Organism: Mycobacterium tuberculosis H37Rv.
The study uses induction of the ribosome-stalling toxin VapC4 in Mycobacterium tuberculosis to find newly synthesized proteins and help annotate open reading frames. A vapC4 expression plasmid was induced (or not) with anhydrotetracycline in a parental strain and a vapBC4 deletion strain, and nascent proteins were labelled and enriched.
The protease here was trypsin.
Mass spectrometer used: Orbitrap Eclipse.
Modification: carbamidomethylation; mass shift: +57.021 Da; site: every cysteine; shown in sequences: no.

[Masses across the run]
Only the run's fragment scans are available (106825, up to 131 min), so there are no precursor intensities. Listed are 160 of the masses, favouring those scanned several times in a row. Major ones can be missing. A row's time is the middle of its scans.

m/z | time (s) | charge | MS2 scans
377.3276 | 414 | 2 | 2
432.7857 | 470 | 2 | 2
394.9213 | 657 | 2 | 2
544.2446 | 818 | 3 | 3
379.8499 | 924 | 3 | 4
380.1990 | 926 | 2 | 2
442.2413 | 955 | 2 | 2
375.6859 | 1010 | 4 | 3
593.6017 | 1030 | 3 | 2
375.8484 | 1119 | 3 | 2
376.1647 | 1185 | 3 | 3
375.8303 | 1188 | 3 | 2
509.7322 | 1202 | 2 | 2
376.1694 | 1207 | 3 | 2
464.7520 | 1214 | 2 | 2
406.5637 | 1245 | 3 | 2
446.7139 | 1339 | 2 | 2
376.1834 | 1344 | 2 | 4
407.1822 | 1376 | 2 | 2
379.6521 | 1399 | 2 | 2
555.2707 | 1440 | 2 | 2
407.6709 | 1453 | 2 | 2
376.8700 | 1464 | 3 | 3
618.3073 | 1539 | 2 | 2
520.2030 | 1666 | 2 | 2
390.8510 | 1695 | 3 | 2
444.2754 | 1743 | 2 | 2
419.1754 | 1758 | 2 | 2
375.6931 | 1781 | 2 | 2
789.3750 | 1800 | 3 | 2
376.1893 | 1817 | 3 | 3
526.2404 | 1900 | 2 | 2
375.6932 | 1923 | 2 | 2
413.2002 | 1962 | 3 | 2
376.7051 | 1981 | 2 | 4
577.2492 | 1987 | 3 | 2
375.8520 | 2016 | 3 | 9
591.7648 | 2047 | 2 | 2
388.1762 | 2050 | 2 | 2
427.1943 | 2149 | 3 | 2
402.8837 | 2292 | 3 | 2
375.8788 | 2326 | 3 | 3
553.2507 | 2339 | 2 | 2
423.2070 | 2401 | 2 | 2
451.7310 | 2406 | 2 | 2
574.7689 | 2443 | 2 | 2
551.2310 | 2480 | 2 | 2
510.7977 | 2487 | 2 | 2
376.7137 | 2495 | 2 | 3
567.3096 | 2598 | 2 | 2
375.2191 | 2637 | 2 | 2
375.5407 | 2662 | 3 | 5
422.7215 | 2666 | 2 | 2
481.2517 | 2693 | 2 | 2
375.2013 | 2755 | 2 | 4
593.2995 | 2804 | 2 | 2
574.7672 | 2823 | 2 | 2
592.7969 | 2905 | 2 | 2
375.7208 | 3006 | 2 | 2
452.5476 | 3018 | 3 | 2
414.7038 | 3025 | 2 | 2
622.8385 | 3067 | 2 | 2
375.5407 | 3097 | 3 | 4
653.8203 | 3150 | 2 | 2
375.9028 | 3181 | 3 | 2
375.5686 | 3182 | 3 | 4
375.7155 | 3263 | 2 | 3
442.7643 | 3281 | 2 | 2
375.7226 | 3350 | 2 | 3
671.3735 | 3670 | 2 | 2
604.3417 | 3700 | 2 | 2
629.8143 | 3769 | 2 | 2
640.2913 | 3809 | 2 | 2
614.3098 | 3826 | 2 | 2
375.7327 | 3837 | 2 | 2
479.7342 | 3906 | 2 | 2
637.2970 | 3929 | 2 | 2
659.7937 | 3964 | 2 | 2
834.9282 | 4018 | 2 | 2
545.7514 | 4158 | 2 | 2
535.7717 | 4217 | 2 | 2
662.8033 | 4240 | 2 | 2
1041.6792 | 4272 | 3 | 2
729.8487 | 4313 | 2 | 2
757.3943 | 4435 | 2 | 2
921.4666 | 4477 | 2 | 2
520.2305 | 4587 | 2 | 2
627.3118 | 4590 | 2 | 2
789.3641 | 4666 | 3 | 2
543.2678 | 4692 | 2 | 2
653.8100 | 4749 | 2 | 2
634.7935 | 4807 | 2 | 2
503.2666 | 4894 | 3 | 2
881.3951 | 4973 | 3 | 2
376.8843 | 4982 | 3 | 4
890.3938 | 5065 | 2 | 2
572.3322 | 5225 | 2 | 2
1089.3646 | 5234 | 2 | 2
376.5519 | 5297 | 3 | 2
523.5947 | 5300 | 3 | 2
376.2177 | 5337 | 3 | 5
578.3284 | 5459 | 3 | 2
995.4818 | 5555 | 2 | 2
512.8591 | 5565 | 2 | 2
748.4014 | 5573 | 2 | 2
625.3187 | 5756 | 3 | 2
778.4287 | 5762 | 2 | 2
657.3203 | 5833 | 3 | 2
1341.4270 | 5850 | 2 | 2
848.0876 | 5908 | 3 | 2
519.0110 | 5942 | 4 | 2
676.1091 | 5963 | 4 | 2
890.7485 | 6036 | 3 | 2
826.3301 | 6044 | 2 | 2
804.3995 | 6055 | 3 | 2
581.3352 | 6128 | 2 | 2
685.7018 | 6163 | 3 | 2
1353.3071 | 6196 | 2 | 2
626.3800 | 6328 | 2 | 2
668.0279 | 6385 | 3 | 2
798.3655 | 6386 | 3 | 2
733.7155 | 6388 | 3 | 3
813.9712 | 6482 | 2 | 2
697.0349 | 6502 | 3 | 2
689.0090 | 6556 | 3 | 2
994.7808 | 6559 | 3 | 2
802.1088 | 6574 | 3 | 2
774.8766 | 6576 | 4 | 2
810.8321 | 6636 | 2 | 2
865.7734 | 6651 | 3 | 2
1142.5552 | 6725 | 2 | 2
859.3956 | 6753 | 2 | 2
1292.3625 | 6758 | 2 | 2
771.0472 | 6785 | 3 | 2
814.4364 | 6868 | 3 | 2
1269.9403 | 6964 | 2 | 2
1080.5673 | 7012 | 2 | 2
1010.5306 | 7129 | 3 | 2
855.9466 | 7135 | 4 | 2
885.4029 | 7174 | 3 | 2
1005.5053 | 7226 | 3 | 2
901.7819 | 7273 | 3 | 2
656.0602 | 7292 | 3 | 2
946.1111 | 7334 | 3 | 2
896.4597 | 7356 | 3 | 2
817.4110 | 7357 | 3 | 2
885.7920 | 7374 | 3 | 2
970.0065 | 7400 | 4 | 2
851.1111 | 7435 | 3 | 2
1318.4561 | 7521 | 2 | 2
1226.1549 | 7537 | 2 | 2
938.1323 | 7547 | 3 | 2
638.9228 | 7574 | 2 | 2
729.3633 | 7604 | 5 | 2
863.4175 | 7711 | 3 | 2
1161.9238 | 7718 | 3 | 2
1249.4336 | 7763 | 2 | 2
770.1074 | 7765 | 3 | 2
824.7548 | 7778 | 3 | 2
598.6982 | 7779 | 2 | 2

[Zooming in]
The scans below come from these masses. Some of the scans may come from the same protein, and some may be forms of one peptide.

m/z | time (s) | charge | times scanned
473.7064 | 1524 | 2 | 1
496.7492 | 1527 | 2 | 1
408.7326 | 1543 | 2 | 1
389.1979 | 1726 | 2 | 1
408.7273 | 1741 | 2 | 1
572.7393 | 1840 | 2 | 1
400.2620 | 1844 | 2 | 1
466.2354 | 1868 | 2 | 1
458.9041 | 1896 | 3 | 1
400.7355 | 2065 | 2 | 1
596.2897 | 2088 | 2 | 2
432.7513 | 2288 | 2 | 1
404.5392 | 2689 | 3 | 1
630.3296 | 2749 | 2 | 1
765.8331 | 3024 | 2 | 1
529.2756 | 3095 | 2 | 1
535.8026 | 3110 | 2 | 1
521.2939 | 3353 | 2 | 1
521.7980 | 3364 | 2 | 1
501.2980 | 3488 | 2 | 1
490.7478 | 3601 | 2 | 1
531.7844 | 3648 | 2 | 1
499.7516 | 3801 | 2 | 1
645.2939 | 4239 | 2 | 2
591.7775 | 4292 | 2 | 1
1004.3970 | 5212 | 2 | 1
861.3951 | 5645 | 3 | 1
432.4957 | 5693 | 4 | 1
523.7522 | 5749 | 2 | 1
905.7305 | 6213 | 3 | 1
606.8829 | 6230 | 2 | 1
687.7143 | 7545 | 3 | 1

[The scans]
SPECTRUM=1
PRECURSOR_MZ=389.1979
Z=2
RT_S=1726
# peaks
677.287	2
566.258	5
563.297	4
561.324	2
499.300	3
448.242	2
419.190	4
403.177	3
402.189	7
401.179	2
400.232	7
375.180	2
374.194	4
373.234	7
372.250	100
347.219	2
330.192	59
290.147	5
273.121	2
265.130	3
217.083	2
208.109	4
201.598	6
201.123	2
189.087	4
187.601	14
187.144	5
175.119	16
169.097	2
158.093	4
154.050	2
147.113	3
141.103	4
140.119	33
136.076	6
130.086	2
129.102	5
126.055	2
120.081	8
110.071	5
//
Proposed peptides: {"VDYPAGR": 0.90}
Annotation:
175.119  y1 +R
400.232  y4 +PAG
563.297  y5 +Y
158.093  y1-NH3
136.076  immonium Y

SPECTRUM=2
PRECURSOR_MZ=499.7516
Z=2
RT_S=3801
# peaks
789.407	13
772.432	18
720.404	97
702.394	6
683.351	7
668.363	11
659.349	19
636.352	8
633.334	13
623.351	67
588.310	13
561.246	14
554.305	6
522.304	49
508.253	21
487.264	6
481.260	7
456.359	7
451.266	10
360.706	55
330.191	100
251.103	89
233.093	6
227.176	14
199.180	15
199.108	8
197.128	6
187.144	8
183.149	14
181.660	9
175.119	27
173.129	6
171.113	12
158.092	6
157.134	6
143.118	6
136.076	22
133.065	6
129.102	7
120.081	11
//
Proposed peptides: {"DYPTAYLR": 0.99}
Annotation:
175.119  y1 +R
451.266  y3 +YL
522.304  y4 +A
623.351  y5 +T
720.404  y6 +P
360.706  y6++
158.092  y1-NH3
702.394  y6-H2O
251.103  a2
171.113  int(PT-CO)
199.108  int(PT)
136.076  immonium Y

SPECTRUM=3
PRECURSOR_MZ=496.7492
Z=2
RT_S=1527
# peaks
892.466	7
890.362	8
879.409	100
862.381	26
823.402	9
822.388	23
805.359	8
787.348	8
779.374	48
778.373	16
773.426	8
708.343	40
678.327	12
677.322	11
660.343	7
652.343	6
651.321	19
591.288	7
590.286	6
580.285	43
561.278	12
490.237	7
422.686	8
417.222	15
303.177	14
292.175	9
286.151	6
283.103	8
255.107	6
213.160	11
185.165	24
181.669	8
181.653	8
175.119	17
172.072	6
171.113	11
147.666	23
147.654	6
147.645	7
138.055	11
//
Proposed peptides: {"IGNGAYNQR": 0.99}
Annotation:
175.119  y1 +R
303.177  y2 +Q
417.222  y3 +N
580.285  y4 +Y
651.321  y5 +A
708.343  y6 +G
822.388  y7 +N
879.409  y8 +G
171.113  b2 +IG
286.151  y2-NH3
805.359  y7-NH3
862.381  y8-NH3
172.072  int(GN)

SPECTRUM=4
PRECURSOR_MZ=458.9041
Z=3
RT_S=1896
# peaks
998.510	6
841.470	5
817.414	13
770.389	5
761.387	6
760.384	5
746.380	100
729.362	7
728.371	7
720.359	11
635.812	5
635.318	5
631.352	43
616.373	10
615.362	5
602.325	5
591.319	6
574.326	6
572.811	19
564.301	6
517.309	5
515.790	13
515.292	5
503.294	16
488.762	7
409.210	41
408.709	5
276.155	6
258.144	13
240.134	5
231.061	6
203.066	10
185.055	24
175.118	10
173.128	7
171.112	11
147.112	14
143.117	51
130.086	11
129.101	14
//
Proposed peptides: no reliable match

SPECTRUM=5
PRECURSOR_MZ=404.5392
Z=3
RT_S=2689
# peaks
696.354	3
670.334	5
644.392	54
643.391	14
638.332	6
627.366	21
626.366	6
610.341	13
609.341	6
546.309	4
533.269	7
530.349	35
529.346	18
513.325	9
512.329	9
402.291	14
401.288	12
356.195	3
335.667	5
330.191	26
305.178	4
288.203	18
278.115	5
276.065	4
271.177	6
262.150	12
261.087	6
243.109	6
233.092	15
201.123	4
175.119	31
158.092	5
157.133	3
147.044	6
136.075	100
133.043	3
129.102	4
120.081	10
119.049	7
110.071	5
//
Proposed peptides: {"ADILEHGVDSR": 0.90}
Annotation:
175.119  y1 +R
262.150  y2 +S
533.269  y5 +GVD
670.334  y6 +H
335.667  y6++
158.092  y1-NH3
110.071  immonium H

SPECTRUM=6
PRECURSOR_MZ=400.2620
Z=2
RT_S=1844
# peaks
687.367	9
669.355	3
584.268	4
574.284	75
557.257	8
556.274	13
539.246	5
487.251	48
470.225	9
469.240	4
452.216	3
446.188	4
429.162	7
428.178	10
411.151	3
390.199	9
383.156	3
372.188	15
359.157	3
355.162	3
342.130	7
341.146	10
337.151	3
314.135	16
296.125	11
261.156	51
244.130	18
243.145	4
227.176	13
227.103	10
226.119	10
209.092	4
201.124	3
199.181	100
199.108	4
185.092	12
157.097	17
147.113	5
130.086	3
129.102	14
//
Proposed peptides: unassigned

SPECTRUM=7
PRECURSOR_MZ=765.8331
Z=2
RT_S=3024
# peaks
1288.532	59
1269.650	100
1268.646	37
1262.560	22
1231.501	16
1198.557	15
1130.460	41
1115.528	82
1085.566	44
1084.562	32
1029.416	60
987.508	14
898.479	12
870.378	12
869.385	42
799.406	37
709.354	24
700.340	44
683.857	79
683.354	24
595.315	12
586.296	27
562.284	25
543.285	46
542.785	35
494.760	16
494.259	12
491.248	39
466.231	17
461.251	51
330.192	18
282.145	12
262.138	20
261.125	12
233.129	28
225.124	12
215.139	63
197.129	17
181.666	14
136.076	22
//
Proposed peptides: {"EIGTTCCFATQDK": 0.99}
Annotation:
262.138  y2 +DK
491.248  y4 +TQ
562.284  y5 +A
709.354  y6 +F
869.385  y7 +C
1029.416  y8 +C
1130.460  y9 +T
1231.501  y10 +T
1288.532  y11 +G
225.124  b2-H2O
282.145  b3-H2O
215.139  a2
Probable second peptide in the scan: VAVM[Oxidation]GCVVNGPGEAR, 2+, precursor 766.37. Ions: y6 586.296, y7 700.340, y8 799.406, y9 898.479, y11 1115.528, y12 1262.560

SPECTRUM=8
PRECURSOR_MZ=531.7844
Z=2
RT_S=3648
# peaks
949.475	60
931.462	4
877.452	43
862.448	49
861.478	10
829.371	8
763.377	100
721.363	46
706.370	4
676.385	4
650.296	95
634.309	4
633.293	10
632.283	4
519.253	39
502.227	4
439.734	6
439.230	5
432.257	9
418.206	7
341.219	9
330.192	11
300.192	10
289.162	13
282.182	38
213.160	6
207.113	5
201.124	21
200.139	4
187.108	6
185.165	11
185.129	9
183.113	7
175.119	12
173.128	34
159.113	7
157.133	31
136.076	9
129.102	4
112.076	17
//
Proposed peptides: {"ISVLMTENR": 0.99}
Annotation:
175.119  y1 +R
289.162  y2 +N
418.206  y3 +E
519.253  y4 +T
650.296  y5 +M
763.377  y6 +L
862.448  y7 +V
949.475  y8 +S
201.124  b2 +IS
300.192  b3 +V
502.227  y4-NH3
632.283  y5-H2O
931.462  y8-H2O
183.113  b2-H2O
282.182  b3-H2O
173.128  a2
159.113  int(SV-CO)
185.165  int(VL-CO)
187.108  int(SV)
213.160  int(VL)

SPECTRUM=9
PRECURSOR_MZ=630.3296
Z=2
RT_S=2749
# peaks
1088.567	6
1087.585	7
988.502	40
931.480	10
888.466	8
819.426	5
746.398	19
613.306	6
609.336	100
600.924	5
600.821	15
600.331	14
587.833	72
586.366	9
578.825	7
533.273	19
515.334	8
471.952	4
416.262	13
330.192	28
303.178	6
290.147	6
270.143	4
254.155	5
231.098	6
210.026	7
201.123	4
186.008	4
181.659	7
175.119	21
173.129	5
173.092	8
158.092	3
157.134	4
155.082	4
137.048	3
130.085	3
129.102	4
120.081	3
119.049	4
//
Proposed peptides: {"ATVGGQCAVLQR": 0.99}
Annotation:
175.119  y1 +R
303.178  y2 +Q
416.262  y3 +L
515.334  y4 +V
586.366  y5 +A
746.398  y6 +C
931.480  y8 +GQ
988.502  y9 +G
173.092  b2 +AT
158.092  y1-NH3
155.082  b2-H2O

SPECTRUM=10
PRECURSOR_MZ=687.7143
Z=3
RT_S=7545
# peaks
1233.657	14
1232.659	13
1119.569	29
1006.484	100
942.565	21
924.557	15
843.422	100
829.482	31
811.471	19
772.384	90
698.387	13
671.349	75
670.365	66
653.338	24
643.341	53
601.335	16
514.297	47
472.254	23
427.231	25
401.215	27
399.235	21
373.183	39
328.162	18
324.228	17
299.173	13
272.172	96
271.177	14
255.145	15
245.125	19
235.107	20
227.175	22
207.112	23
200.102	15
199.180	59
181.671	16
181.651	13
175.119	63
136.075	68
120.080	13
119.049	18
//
Proposed peptides: {"LLSFASPLLLYAEEIEPR": 0.99}
Annotation:
175.119  y1 +R
272.172  y2 +P
401.215  y3 +E
514.297  y4 +I
643.341  y5 +E
772.384  y6 +E
843.422  y7 +A
1006.484  y8 +Y
1119.569  y9 +L
1232.659  y10 +L
227.175  b2 +LL
829.482  b8
942.565  b9 +L
255.145  y2-NH3
601.335  b6-H2O
698.387  b7-H2O
811.471  b8-H2O
924.557  b9-H2O
199.180  a2
207.112  int(SF-CO)
235.107  int(SF)
324.228  int(PLL)
120.080  immonium F
136.075  immonium Y
1233.657  y10 isotope

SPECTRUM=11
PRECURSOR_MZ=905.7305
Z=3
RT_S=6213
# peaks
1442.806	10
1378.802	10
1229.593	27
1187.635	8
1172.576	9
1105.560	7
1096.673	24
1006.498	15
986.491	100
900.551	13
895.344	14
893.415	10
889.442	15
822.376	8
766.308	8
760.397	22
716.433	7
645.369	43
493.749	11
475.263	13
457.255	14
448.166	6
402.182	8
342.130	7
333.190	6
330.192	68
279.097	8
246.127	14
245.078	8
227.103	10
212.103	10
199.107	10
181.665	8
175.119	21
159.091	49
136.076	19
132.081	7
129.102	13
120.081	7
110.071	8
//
Proposed peptides: {"CIQCGFEYDEALGWPEDGIAAGTR": 0.99}
Annotation:
175.119  y1 +R
333.190  y3 +GT
475.263  y5 +AA
645.369  y7 +GI
760.397  y8 +D
889.442  y9 +E
986.491  y10 +P
493.749  y10++
1172.576  y11 +W
1229.593  y12 +G
402.182  b3 +CIQ
766.308  b6 +CGF
895.344  b7 +E
457.255  y5-H2O
246.127  a2
199.107  int(PE-CO)
227.103  int(PE)
245.078  int(DE)
279.097  int(YD)
342.130  int(PED)
120.081  immonium F
136.076  immonium Y
159.091  immonium W

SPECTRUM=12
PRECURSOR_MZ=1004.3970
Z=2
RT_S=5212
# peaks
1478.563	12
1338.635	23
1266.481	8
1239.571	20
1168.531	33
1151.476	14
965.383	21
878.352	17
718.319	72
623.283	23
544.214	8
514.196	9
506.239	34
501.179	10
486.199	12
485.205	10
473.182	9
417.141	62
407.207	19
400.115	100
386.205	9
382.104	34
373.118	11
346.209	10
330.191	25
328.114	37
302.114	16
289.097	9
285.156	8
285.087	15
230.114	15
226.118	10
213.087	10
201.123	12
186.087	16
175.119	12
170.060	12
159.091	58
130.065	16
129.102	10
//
Proposed peptides: {"WDDIPDDWSCPDCGAAK": 0.99}
Annotation:
346.209  y4
506.239  y5 +C
718.319  y7 +PD
878.352  y8 +C
965.383  y9 +S
1266.481  y11 +DW
1478.563  y13 +PD
302.114  b2 +WD
417.141  b3 +D
129.102  y1-H2O
201.123  y2-NH3
289.097  int(CGA)
328.114  int(PDD)
373.118  int(CPD)
501.179  int(PDCGA)
514.196  int(PDDW)
159.091  immonium W
Probable second peptide in the scan: ANVTANVVAPGYIDTDMTR, 2+, precursor 1004.49. Ions: y1 175.119, b2 186.087, b3 285.156, b4 386.205, y3 407.207, y5 623.283, y10 1168.531, y11 1239.571, y12 1338.635

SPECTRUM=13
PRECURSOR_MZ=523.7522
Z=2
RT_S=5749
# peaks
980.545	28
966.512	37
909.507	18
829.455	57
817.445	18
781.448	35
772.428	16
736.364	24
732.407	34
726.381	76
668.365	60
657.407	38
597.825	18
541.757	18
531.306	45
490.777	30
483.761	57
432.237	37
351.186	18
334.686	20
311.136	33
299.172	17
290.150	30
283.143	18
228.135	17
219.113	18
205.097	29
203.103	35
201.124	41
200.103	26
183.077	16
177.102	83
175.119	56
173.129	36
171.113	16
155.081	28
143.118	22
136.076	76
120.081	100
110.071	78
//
Proposed peptides: {"YFLDAFDR": 0.90}
Annotation:
175.119  y1 +R
290.150  y2 +D
736.364  y6
311.136  b2 +YF
283.143  a2
120.081  immonium F
136.076  immonium Y
Probable second peptide in the scan: QAQYVAQLHVWAR, 3+, precursor 523.95. Ions: b2 200.103, y3 432.237, y4 531.306, y5 668.365, y6 781.448, y7 909.507, y8 980.545

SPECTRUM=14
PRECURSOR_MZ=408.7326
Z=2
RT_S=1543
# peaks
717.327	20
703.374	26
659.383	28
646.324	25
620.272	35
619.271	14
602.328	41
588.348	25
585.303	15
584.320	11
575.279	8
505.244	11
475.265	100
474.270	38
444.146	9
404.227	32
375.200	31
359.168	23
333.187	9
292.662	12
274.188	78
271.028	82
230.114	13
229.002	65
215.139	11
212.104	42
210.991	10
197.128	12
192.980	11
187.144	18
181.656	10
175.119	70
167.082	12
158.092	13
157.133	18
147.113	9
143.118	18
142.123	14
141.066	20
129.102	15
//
Proposed peptides: {"LTQVAER": 0.99}
Annotation:
175.119  y1 +R
375.200  y3 +AE
474.270  y4 +V
602.328  y5 +Q
703.374  y6 +T
215.139  b2 +LT
158.092  y1-NH3
584.320  y5-H2O
585.303  y5-NH3
292.662  y5-H2O++
197.128  b2-H2O
187.144  a2

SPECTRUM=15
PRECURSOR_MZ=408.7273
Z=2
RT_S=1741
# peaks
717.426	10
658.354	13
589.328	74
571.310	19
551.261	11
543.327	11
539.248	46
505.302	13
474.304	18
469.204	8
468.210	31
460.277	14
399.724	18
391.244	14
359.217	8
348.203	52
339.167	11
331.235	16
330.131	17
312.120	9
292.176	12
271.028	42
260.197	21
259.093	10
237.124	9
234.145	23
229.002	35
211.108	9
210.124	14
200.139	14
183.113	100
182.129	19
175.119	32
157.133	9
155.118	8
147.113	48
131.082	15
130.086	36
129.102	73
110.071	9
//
Proposed peptides: {"QVEEAIK": 0.99}
Annotation:
147.113  y1 +K
260.197  y2 +I
331.235  y3 +A
460.277  y4 +E
129.102  y1-H2O
130.086  y1-NH3
571.310  y5-H2O
210.124  b2-H2O
211.108  b2-NH3
339.167  b3-H2O
468.210  b4-H2O
539.248  b5-H2O
200.139  a2
399.724  precursor-H2O++
312.120  int(EEA-H2O)
330.131  int(EEA)

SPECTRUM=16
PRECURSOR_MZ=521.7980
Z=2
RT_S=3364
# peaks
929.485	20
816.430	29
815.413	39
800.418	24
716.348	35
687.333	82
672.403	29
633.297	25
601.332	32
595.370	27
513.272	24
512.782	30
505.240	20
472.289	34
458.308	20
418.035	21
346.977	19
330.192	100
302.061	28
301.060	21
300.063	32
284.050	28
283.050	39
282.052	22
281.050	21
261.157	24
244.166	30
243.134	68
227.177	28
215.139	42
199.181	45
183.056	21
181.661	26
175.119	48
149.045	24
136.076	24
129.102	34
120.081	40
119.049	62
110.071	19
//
Proposed peptides: {"ILVVEDEPK at M+1": 0.55}
Annotation:
244.166  y2 +PK
716.348  y6
815.413  y7 +V
227.177  b2 +IL
129.102  y1-H2O
199.181  a2
512.782  precursor-NH3++

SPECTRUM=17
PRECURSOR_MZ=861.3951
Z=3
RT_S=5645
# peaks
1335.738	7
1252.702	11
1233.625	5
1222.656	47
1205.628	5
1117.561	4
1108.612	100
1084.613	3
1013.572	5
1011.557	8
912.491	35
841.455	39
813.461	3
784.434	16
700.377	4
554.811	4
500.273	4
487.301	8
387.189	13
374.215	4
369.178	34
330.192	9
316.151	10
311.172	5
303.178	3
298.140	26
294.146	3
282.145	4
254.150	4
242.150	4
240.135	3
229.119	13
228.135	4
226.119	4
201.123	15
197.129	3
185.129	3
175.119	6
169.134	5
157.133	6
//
Proposed peptides: unassigned
Several fragments fit a peptide of similar m/z: DLSAINPVAGPAELAAGR, 2+, precursor 861.46. Ions: y1 175.119, b2 229.119, y3 303.178, b3 316.151, y4 374.215, b4 387.189, y5 487.301, b5 500.273, y8 784.434, y9 841.455, y10 912.491, y11 1011.557, y12 1108.612, y13 1222.656, y14 1335.738

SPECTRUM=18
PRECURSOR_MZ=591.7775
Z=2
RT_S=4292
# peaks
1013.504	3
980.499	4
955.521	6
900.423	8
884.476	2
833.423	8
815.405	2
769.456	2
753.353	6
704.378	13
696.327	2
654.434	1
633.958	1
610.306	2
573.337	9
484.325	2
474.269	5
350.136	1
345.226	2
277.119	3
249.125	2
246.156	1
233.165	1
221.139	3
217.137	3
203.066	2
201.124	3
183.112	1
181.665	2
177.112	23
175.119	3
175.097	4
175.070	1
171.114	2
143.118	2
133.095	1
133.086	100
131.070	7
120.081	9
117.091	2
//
Proposed peptides: {"SDFEMVEVAR": 0.99}
Annotation:
175.119  y1 +R
246.156  y2 +A
345.226  y3 +V
474.269  y4 +E
573.337  y5 +V
704.378  y6 +M
833.423  y7 +E
980.499  y8 +F
203.066  b2 +SD
350.136  b3 +F
815.405  y7-H2O
175.070  a2
120.081  immonium F

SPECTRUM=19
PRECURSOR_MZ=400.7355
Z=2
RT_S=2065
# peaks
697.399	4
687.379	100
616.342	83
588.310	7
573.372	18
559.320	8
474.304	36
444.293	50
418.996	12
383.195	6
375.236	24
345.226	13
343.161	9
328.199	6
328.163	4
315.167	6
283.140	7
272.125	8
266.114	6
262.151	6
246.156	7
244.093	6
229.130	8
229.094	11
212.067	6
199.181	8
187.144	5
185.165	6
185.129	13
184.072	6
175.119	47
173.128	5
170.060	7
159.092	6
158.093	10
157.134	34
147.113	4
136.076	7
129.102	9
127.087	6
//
Proposed peptides: {"IAGDVVAR": 0.99}
Annotation:
175.119  y1 +R
246.156  y2 +A
345.226  y3 +V
444.293  y4 +V
559.320  y5 +D
616.342  y6 +G
687.379  y7 +A
185.129  b2 +IA
158.093  y1-NH3
229.130  y2-NH3
328.199  y3-NH3
157.134  a2
244.093  int(AGD)
272.125  int(GDV)
343.161  int(AGDV)

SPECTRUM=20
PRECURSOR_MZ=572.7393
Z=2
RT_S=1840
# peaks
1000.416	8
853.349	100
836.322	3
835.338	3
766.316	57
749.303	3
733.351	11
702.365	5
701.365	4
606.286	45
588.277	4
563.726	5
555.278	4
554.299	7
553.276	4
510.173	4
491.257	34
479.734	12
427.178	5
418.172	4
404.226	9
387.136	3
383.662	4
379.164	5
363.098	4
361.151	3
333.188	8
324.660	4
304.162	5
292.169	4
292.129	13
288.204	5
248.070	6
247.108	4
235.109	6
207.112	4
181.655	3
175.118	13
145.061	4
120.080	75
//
Proposed peptides: {"SGFSCDSASAR": 0.99}
Annotation:
175.118  y1 +R
333.188  y3 +SA
404.226  y4 +A
491.257  y5 +S
606.286  y6 +D
766.316  y7 +C
383.662  y7++
853.349  y8 +S
427.178  y8++
1000.416  y9 +F
145.061  b2 +SG
292.129  b3 +F
379.164  b4 +S
588.277  y6-H2O
835.338  y8-H2O
836.322  y8-NH3
418.172  y8-H2O++
361.151  b4-H2O
207.112  int(FS-CO)
235.109  int(FS)
248.070  int(SC)
363.098  int(SCD)
120.080  immonium F

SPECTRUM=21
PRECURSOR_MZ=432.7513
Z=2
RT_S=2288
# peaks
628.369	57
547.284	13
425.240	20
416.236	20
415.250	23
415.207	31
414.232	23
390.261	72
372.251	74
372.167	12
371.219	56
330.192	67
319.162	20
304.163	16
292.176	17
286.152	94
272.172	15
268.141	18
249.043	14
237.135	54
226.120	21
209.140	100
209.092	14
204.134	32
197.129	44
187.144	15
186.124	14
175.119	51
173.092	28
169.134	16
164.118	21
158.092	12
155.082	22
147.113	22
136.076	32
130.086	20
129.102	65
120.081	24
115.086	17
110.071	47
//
Proposed peptides: {"HVPVLDGK": 0.98}
Annotation:
147.113  y1 +K
204.134  y2 +G
319.162  y3 +D
628.369  y6 +PVL
237.135  b2 +HV
129.102  y1-H2O
130.086  y1-NH3
186.124  y2-H2O
414.232  y4-H2O
415.250  b4-H2O
209.140  a2
425.240  int(PVLD)
110.071  immonium H

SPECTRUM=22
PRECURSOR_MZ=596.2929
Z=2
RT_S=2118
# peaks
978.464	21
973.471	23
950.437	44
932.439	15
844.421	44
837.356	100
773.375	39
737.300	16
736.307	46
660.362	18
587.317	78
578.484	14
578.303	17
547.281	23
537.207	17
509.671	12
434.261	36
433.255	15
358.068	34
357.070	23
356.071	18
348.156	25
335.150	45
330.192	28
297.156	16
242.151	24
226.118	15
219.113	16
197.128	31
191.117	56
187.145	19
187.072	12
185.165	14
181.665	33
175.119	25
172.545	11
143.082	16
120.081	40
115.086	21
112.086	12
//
Proposed peptides: {"AAVLTAQSDCR": 0.99}
Annotation:
175.119  y1 +R
335.150  y2 +C
537.207  y4 +SD
736.307  y6 +AQ
837.356  y7 +T
950.437  y8 +L
143.082  b2 +AA
242.151  b3 +V
115.086  a2
112.086  immonium R-NH3

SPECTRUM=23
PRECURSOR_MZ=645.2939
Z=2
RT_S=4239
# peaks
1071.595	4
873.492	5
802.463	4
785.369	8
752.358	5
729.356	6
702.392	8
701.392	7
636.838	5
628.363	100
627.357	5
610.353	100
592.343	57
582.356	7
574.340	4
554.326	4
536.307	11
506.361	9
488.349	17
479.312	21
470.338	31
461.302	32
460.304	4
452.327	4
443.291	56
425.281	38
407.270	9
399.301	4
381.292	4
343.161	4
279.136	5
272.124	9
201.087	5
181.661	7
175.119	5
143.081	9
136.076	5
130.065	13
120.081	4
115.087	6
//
Proposed peptides: none found

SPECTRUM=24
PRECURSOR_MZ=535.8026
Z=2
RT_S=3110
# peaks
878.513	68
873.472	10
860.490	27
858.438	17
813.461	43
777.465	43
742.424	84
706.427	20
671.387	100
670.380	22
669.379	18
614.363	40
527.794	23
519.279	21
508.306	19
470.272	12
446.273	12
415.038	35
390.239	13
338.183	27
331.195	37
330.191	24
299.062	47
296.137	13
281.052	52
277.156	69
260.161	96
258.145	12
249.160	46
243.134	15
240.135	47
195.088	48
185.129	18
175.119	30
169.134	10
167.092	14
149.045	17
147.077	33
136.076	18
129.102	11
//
Proposed peptides: {"GSLAAGPALSAR": 0.99}
Annotation:
175.119  y1 +R
446.273  y4 +LSA
614.363  y6 +PA
671.387  y7 +G
742.424  y8 +A
813.461  y9 +A
258.145  b3 +GSL
240.135  b3-H2O
Probable second peptide in the scan: GHTAFLVATR, 2+, precursor 536.80. Ions: b2 195.088, b3 296.137, y6 706.427, y7 777.465, y8 878.513

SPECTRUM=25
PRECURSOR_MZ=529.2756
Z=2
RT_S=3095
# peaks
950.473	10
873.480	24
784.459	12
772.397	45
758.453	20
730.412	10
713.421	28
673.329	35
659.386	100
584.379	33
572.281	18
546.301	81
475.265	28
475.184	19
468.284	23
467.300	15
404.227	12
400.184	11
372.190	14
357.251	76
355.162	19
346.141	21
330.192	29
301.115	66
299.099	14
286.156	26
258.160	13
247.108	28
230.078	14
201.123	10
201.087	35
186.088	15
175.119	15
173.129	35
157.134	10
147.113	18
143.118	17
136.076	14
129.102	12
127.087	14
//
Proposed peptides: {"VWVTGPGGER": 0.90}
Annotation:
175.119  y1 +R
572.281  y6
673.329  y7 +T
772.397  y8 +V
286.156  b2 +VW
258.160  a2
Probable second peptide in the scan: ANDVIAAATGR, 2+, precursor 529.78. Ions: b2 186.088, b3 301.115, b4 400.184, y4 404.227, y5 475.265, y6 546.301, y7 659.386, y8 758.453, y9 873.480

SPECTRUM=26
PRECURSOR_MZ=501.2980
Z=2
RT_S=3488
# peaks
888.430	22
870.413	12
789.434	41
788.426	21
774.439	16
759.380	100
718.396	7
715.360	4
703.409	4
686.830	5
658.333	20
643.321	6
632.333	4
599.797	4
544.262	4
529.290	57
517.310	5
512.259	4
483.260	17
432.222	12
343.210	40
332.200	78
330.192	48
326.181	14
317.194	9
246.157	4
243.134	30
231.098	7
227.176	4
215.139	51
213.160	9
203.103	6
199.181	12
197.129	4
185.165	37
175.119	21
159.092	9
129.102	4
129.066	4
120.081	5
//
Proposed peptides: {"IVATEELVK": 0.90}
Annotation:
718.396  y6
789.434  y7 +A
213.160  b2 +IV
643.321  b6
129.102  y1-H2O
185.165  a2
Probable second peptide in the scan: LETEWPAR, 2+, precursor 501.26. Ions: y1 175.119, b2 243.134, y2 246.157, y3 343.210, y4 529.290, y5 658.333, y6 759.380

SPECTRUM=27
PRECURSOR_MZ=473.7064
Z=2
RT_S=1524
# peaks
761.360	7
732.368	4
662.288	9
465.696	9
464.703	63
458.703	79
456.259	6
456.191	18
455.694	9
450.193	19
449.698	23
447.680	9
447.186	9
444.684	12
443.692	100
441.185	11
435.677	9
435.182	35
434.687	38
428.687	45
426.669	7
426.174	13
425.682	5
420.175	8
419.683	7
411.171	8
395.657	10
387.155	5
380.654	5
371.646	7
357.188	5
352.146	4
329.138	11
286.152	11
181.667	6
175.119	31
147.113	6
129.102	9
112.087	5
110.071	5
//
Proposed peptides: not identified

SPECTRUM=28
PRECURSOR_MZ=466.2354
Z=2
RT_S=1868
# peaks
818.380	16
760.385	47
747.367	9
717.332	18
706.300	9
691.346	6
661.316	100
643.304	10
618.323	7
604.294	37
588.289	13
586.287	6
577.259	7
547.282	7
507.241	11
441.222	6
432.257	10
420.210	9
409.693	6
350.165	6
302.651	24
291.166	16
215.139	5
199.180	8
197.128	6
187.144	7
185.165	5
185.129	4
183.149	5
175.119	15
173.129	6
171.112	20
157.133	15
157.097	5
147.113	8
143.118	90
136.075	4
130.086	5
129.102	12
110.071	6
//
Proposed peptides: {"LTEFHER": 0.99}
Annotation:
175.119  y1 +R
441.222  y3 +HE
588.289  y4 +F
717.332  y5 +E
818.380  y6 +T
409.693  y6++
215.139  b2 +LT
350.165  y5-H2O++
197.128  b2-H2O
187.144  a2
110.071  immonium H
Probable second peptide in the scan: GIVGPSEGSK, 2+, precursor 465.75. Ions: y1 147.113, b2 171.112, y3 291.166, y4 420.210, y5 507.241, y6 604.294, y7 661.316, y8 760.385

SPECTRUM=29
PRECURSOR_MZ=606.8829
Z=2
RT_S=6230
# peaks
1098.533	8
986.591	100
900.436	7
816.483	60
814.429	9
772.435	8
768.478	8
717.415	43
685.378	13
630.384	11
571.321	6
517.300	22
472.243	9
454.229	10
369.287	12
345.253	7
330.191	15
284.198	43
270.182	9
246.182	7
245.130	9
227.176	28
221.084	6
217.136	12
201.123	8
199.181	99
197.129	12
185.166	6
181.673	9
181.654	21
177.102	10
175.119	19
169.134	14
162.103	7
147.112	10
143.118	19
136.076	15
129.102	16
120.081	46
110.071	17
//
Proposed peptides: {"LIGIVSIGDVVK": 0.99}
Annotation:
147.112  y1 +K
246.182  y2 +V
345.253  y3 +V
517.300  y5 +GD
630.384  y6 +I
717.415  y7 +S
816.483  y8 +V
986.591  y10 +GI
227.176  b2 +LI
284.198  b3 +G
129.102  y1-H2O
199.181  a2
201.123  int(SI)
270.182  int(GIV)

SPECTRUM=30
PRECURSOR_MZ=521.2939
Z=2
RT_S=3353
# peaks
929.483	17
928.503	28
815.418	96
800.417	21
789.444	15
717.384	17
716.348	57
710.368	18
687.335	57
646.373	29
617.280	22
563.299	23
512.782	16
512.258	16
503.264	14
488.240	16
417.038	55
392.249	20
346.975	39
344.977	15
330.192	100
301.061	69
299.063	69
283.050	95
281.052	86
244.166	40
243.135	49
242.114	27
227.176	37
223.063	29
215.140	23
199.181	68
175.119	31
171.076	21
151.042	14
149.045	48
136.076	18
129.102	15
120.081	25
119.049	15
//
Proposed peptides: {"ILVVEDEPK": 0.99}
Annotation:
244.166  y2 +PK
488.240  y4 +DE
617.280  y5 +E
716.348  y6 +V
815.418  y7 +V
928.503  y8 +L
227.176  b2 +IL
129.102  y1-H2O
199.181  a2
512.782  precursor-NH3++

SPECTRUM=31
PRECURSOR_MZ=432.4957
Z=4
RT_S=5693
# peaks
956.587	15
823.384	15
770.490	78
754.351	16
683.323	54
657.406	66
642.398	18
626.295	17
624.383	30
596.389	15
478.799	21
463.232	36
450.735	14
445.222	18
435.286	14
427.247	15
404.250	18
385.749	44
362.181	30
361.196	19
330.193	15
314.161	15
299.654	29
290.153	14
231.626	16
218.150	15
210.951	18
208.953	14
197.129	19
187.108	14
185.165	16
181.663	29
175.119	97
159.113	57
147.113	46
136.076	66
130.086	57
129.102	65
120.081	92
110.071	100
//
Proposed peptides: {"QLHTYGASVLSRPVAK": 0.90}
Annotation:
147.113  y1 +K
218.150  y2 +A
159.113  y3++ +V
657.406  y6 +SRP
770.490  y7 +L
385.749  y7++
435.286  y8++ +V
956.587  y9 +S
478.799  y9++
129.102  y1-H2O
130.086  y1-NH3
361.196  b3-H2O
362.181  b3-NH3
463.232  b4-NH3
231.626  b4-H2O++
626.295  b5-NH3
683.323  b6-NH3
754.351  b7-NH3
187.108  int(SV)
197.129  int(PV)
110.071  immonium H
136.076  immonium Y

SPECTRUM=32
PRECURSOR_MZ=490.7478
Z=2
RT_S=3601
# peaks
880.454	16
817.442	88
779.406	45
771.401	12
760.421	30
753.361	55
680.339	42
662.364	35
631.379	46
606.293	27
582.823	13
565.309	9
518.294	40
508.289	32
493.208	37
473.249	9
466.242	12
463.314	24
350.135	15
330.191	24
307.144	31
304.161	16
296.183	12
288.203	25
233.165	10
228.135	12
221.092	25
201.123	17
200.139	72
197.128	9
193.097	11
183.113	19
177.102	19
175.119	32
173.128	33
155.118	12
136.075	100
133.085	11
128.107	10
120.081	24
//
Proposed peptides: {"NIFIGECK": 0.98}
Annotation:
307.144  y2 +CK
493.208  y4 +GE
606.293  y5 +I
753.361  y6 +F
228.135  b2 +NI
200.139  a2
120.081  immonium F
Probable second peptide in the scan: YGELTELR, 2+, precursor 490.76. Ions: y1 175.119, b2 221.092, y2 288.203, b3 350.135, y4 518.294, y5 631.379, y6 760.421, y7 817.442

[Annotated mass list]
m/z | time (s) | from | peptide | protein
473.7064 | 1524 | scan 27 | no label | -
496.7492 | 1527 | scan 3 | IGNGAYNQR | Rv2402
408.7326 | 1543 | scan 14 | LTQVAER | Nucleotidyl transferase AbiEii/AbiGii toxin family protein (P96356)
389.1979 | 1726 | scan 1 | VDYPAGR | Peptidase M20 dimerisation domain-containing protein (I6X4J0)
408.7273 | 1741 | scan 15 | QVEEAIK | Rv2402
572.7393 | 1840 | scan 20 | SGFSCDSASAR | Peptidase M20 dimerisation domain-containing protein (I6X4J0)
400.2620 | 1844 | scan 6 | no label | -
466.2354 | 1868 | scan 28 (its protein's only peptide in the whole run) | LTEFHER | DUF3046 domain-containing protein (I6YA47) (rests on one peptide)
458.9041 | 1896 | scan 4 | no label | -
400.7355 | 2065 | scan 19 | IAGDVVAR | Possible conserved membrane protein (O69663)
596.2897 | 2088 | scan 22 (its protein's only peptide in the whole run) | AAVLTAQSDCR | lppV (rests on one peptide)
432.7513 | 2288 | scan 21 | HVPVLDGK | Conserved protein (P71737)
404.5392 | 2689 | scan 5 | ADILEHGVDSR | Rv2402
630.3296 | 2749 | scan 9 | ATVGGQCAVLQR | mbtF
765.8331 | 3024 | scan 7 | EIGTTCCFATQDK | cadI
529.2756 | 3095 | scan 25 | VWVTGPGGER | cadI
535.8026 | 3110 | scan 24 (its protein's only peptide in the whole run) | GSLAAGPALSAR | Rv3035 (rests on one peptide)
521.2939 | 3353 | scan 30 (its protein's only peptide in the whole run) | ILVVEDEPK | tcrA (rests on one peptide)
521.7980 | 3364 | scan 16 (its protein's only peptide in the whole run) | ILVVEDEPK at M+1 (uncertain) | tcrA, if the peptide is right (rests on one peptide)
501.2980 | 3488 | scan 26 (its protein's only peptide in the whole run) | IVATEELVK | ipdA (rests on one peptide)
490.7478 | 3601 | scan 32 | NIFIGECK | Restriction endonuclease (O53336)
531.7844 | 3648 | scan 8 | ISVLMTENR | Conserved protein (P71737)
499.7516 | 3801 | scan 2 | DYPTAYLR | Possible hydrolase (I6YGL1)
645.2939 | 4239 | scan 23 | no label | -
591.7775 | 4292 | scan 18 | SDFEMVEVAR | rubB
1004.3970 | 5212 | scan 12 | WDDIPDDWSCPDCGAAK | rubB
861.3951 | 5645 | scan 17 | no label | -
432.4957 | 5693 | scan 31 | QLHTYGASVLSRPVAK | Conserved protein (P71737)
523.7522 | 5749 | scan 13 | YFLDAFDR | Possible hydrolase (I6YGL1)
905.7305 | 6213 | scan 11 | CIQCGFEYDEALGWPEDGIAAGTR | rubB
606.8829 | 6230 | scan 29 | LIGIVSIGDVVK | Conserved protein (P71737)
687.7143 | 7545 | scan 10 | LLSFASPLLLYAEEIEPR | Rv2402

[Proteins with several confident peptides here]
- Scans 1 and 20: 2 peptides of Peptidase M20 dimerisation domain-containing protein (Rv2522c, I6X4J0). These scans cover residues 12-22 and 272-278 of its 470 residues.
- Scans 2 and 13: 2 peptides of Possible hydrolase (Rv3591c, I6YGL1). These scans cover residues 155-162 and 221-228 of its 257 residues.
- Scans 3, 5, 10 and 15: 4 peptides of Trehalase (Rv2402, P71741). These scans cover residues 409-417, 450-456, 514-524 and 619-636 of its 680 residues.
- Scans 7 and 25: 2 peptides of Cadmium-induced protein CadI (cadI, P9WIR5). These scans cover residues 89-111 of its 152 residues.
- Scans 8, 21, 29 and 31: 4 peptides of Conserved protein (Rv2406c, P71737). These scans cover residues 58-73, 91-99, 102-109 and 111-122 of its 142 residues.
- Scans 11, 12 and 18: 3 peptides of Rubredoxin (rubB, I6YFL7). These scans cover residues 9-59 of its 60 residues.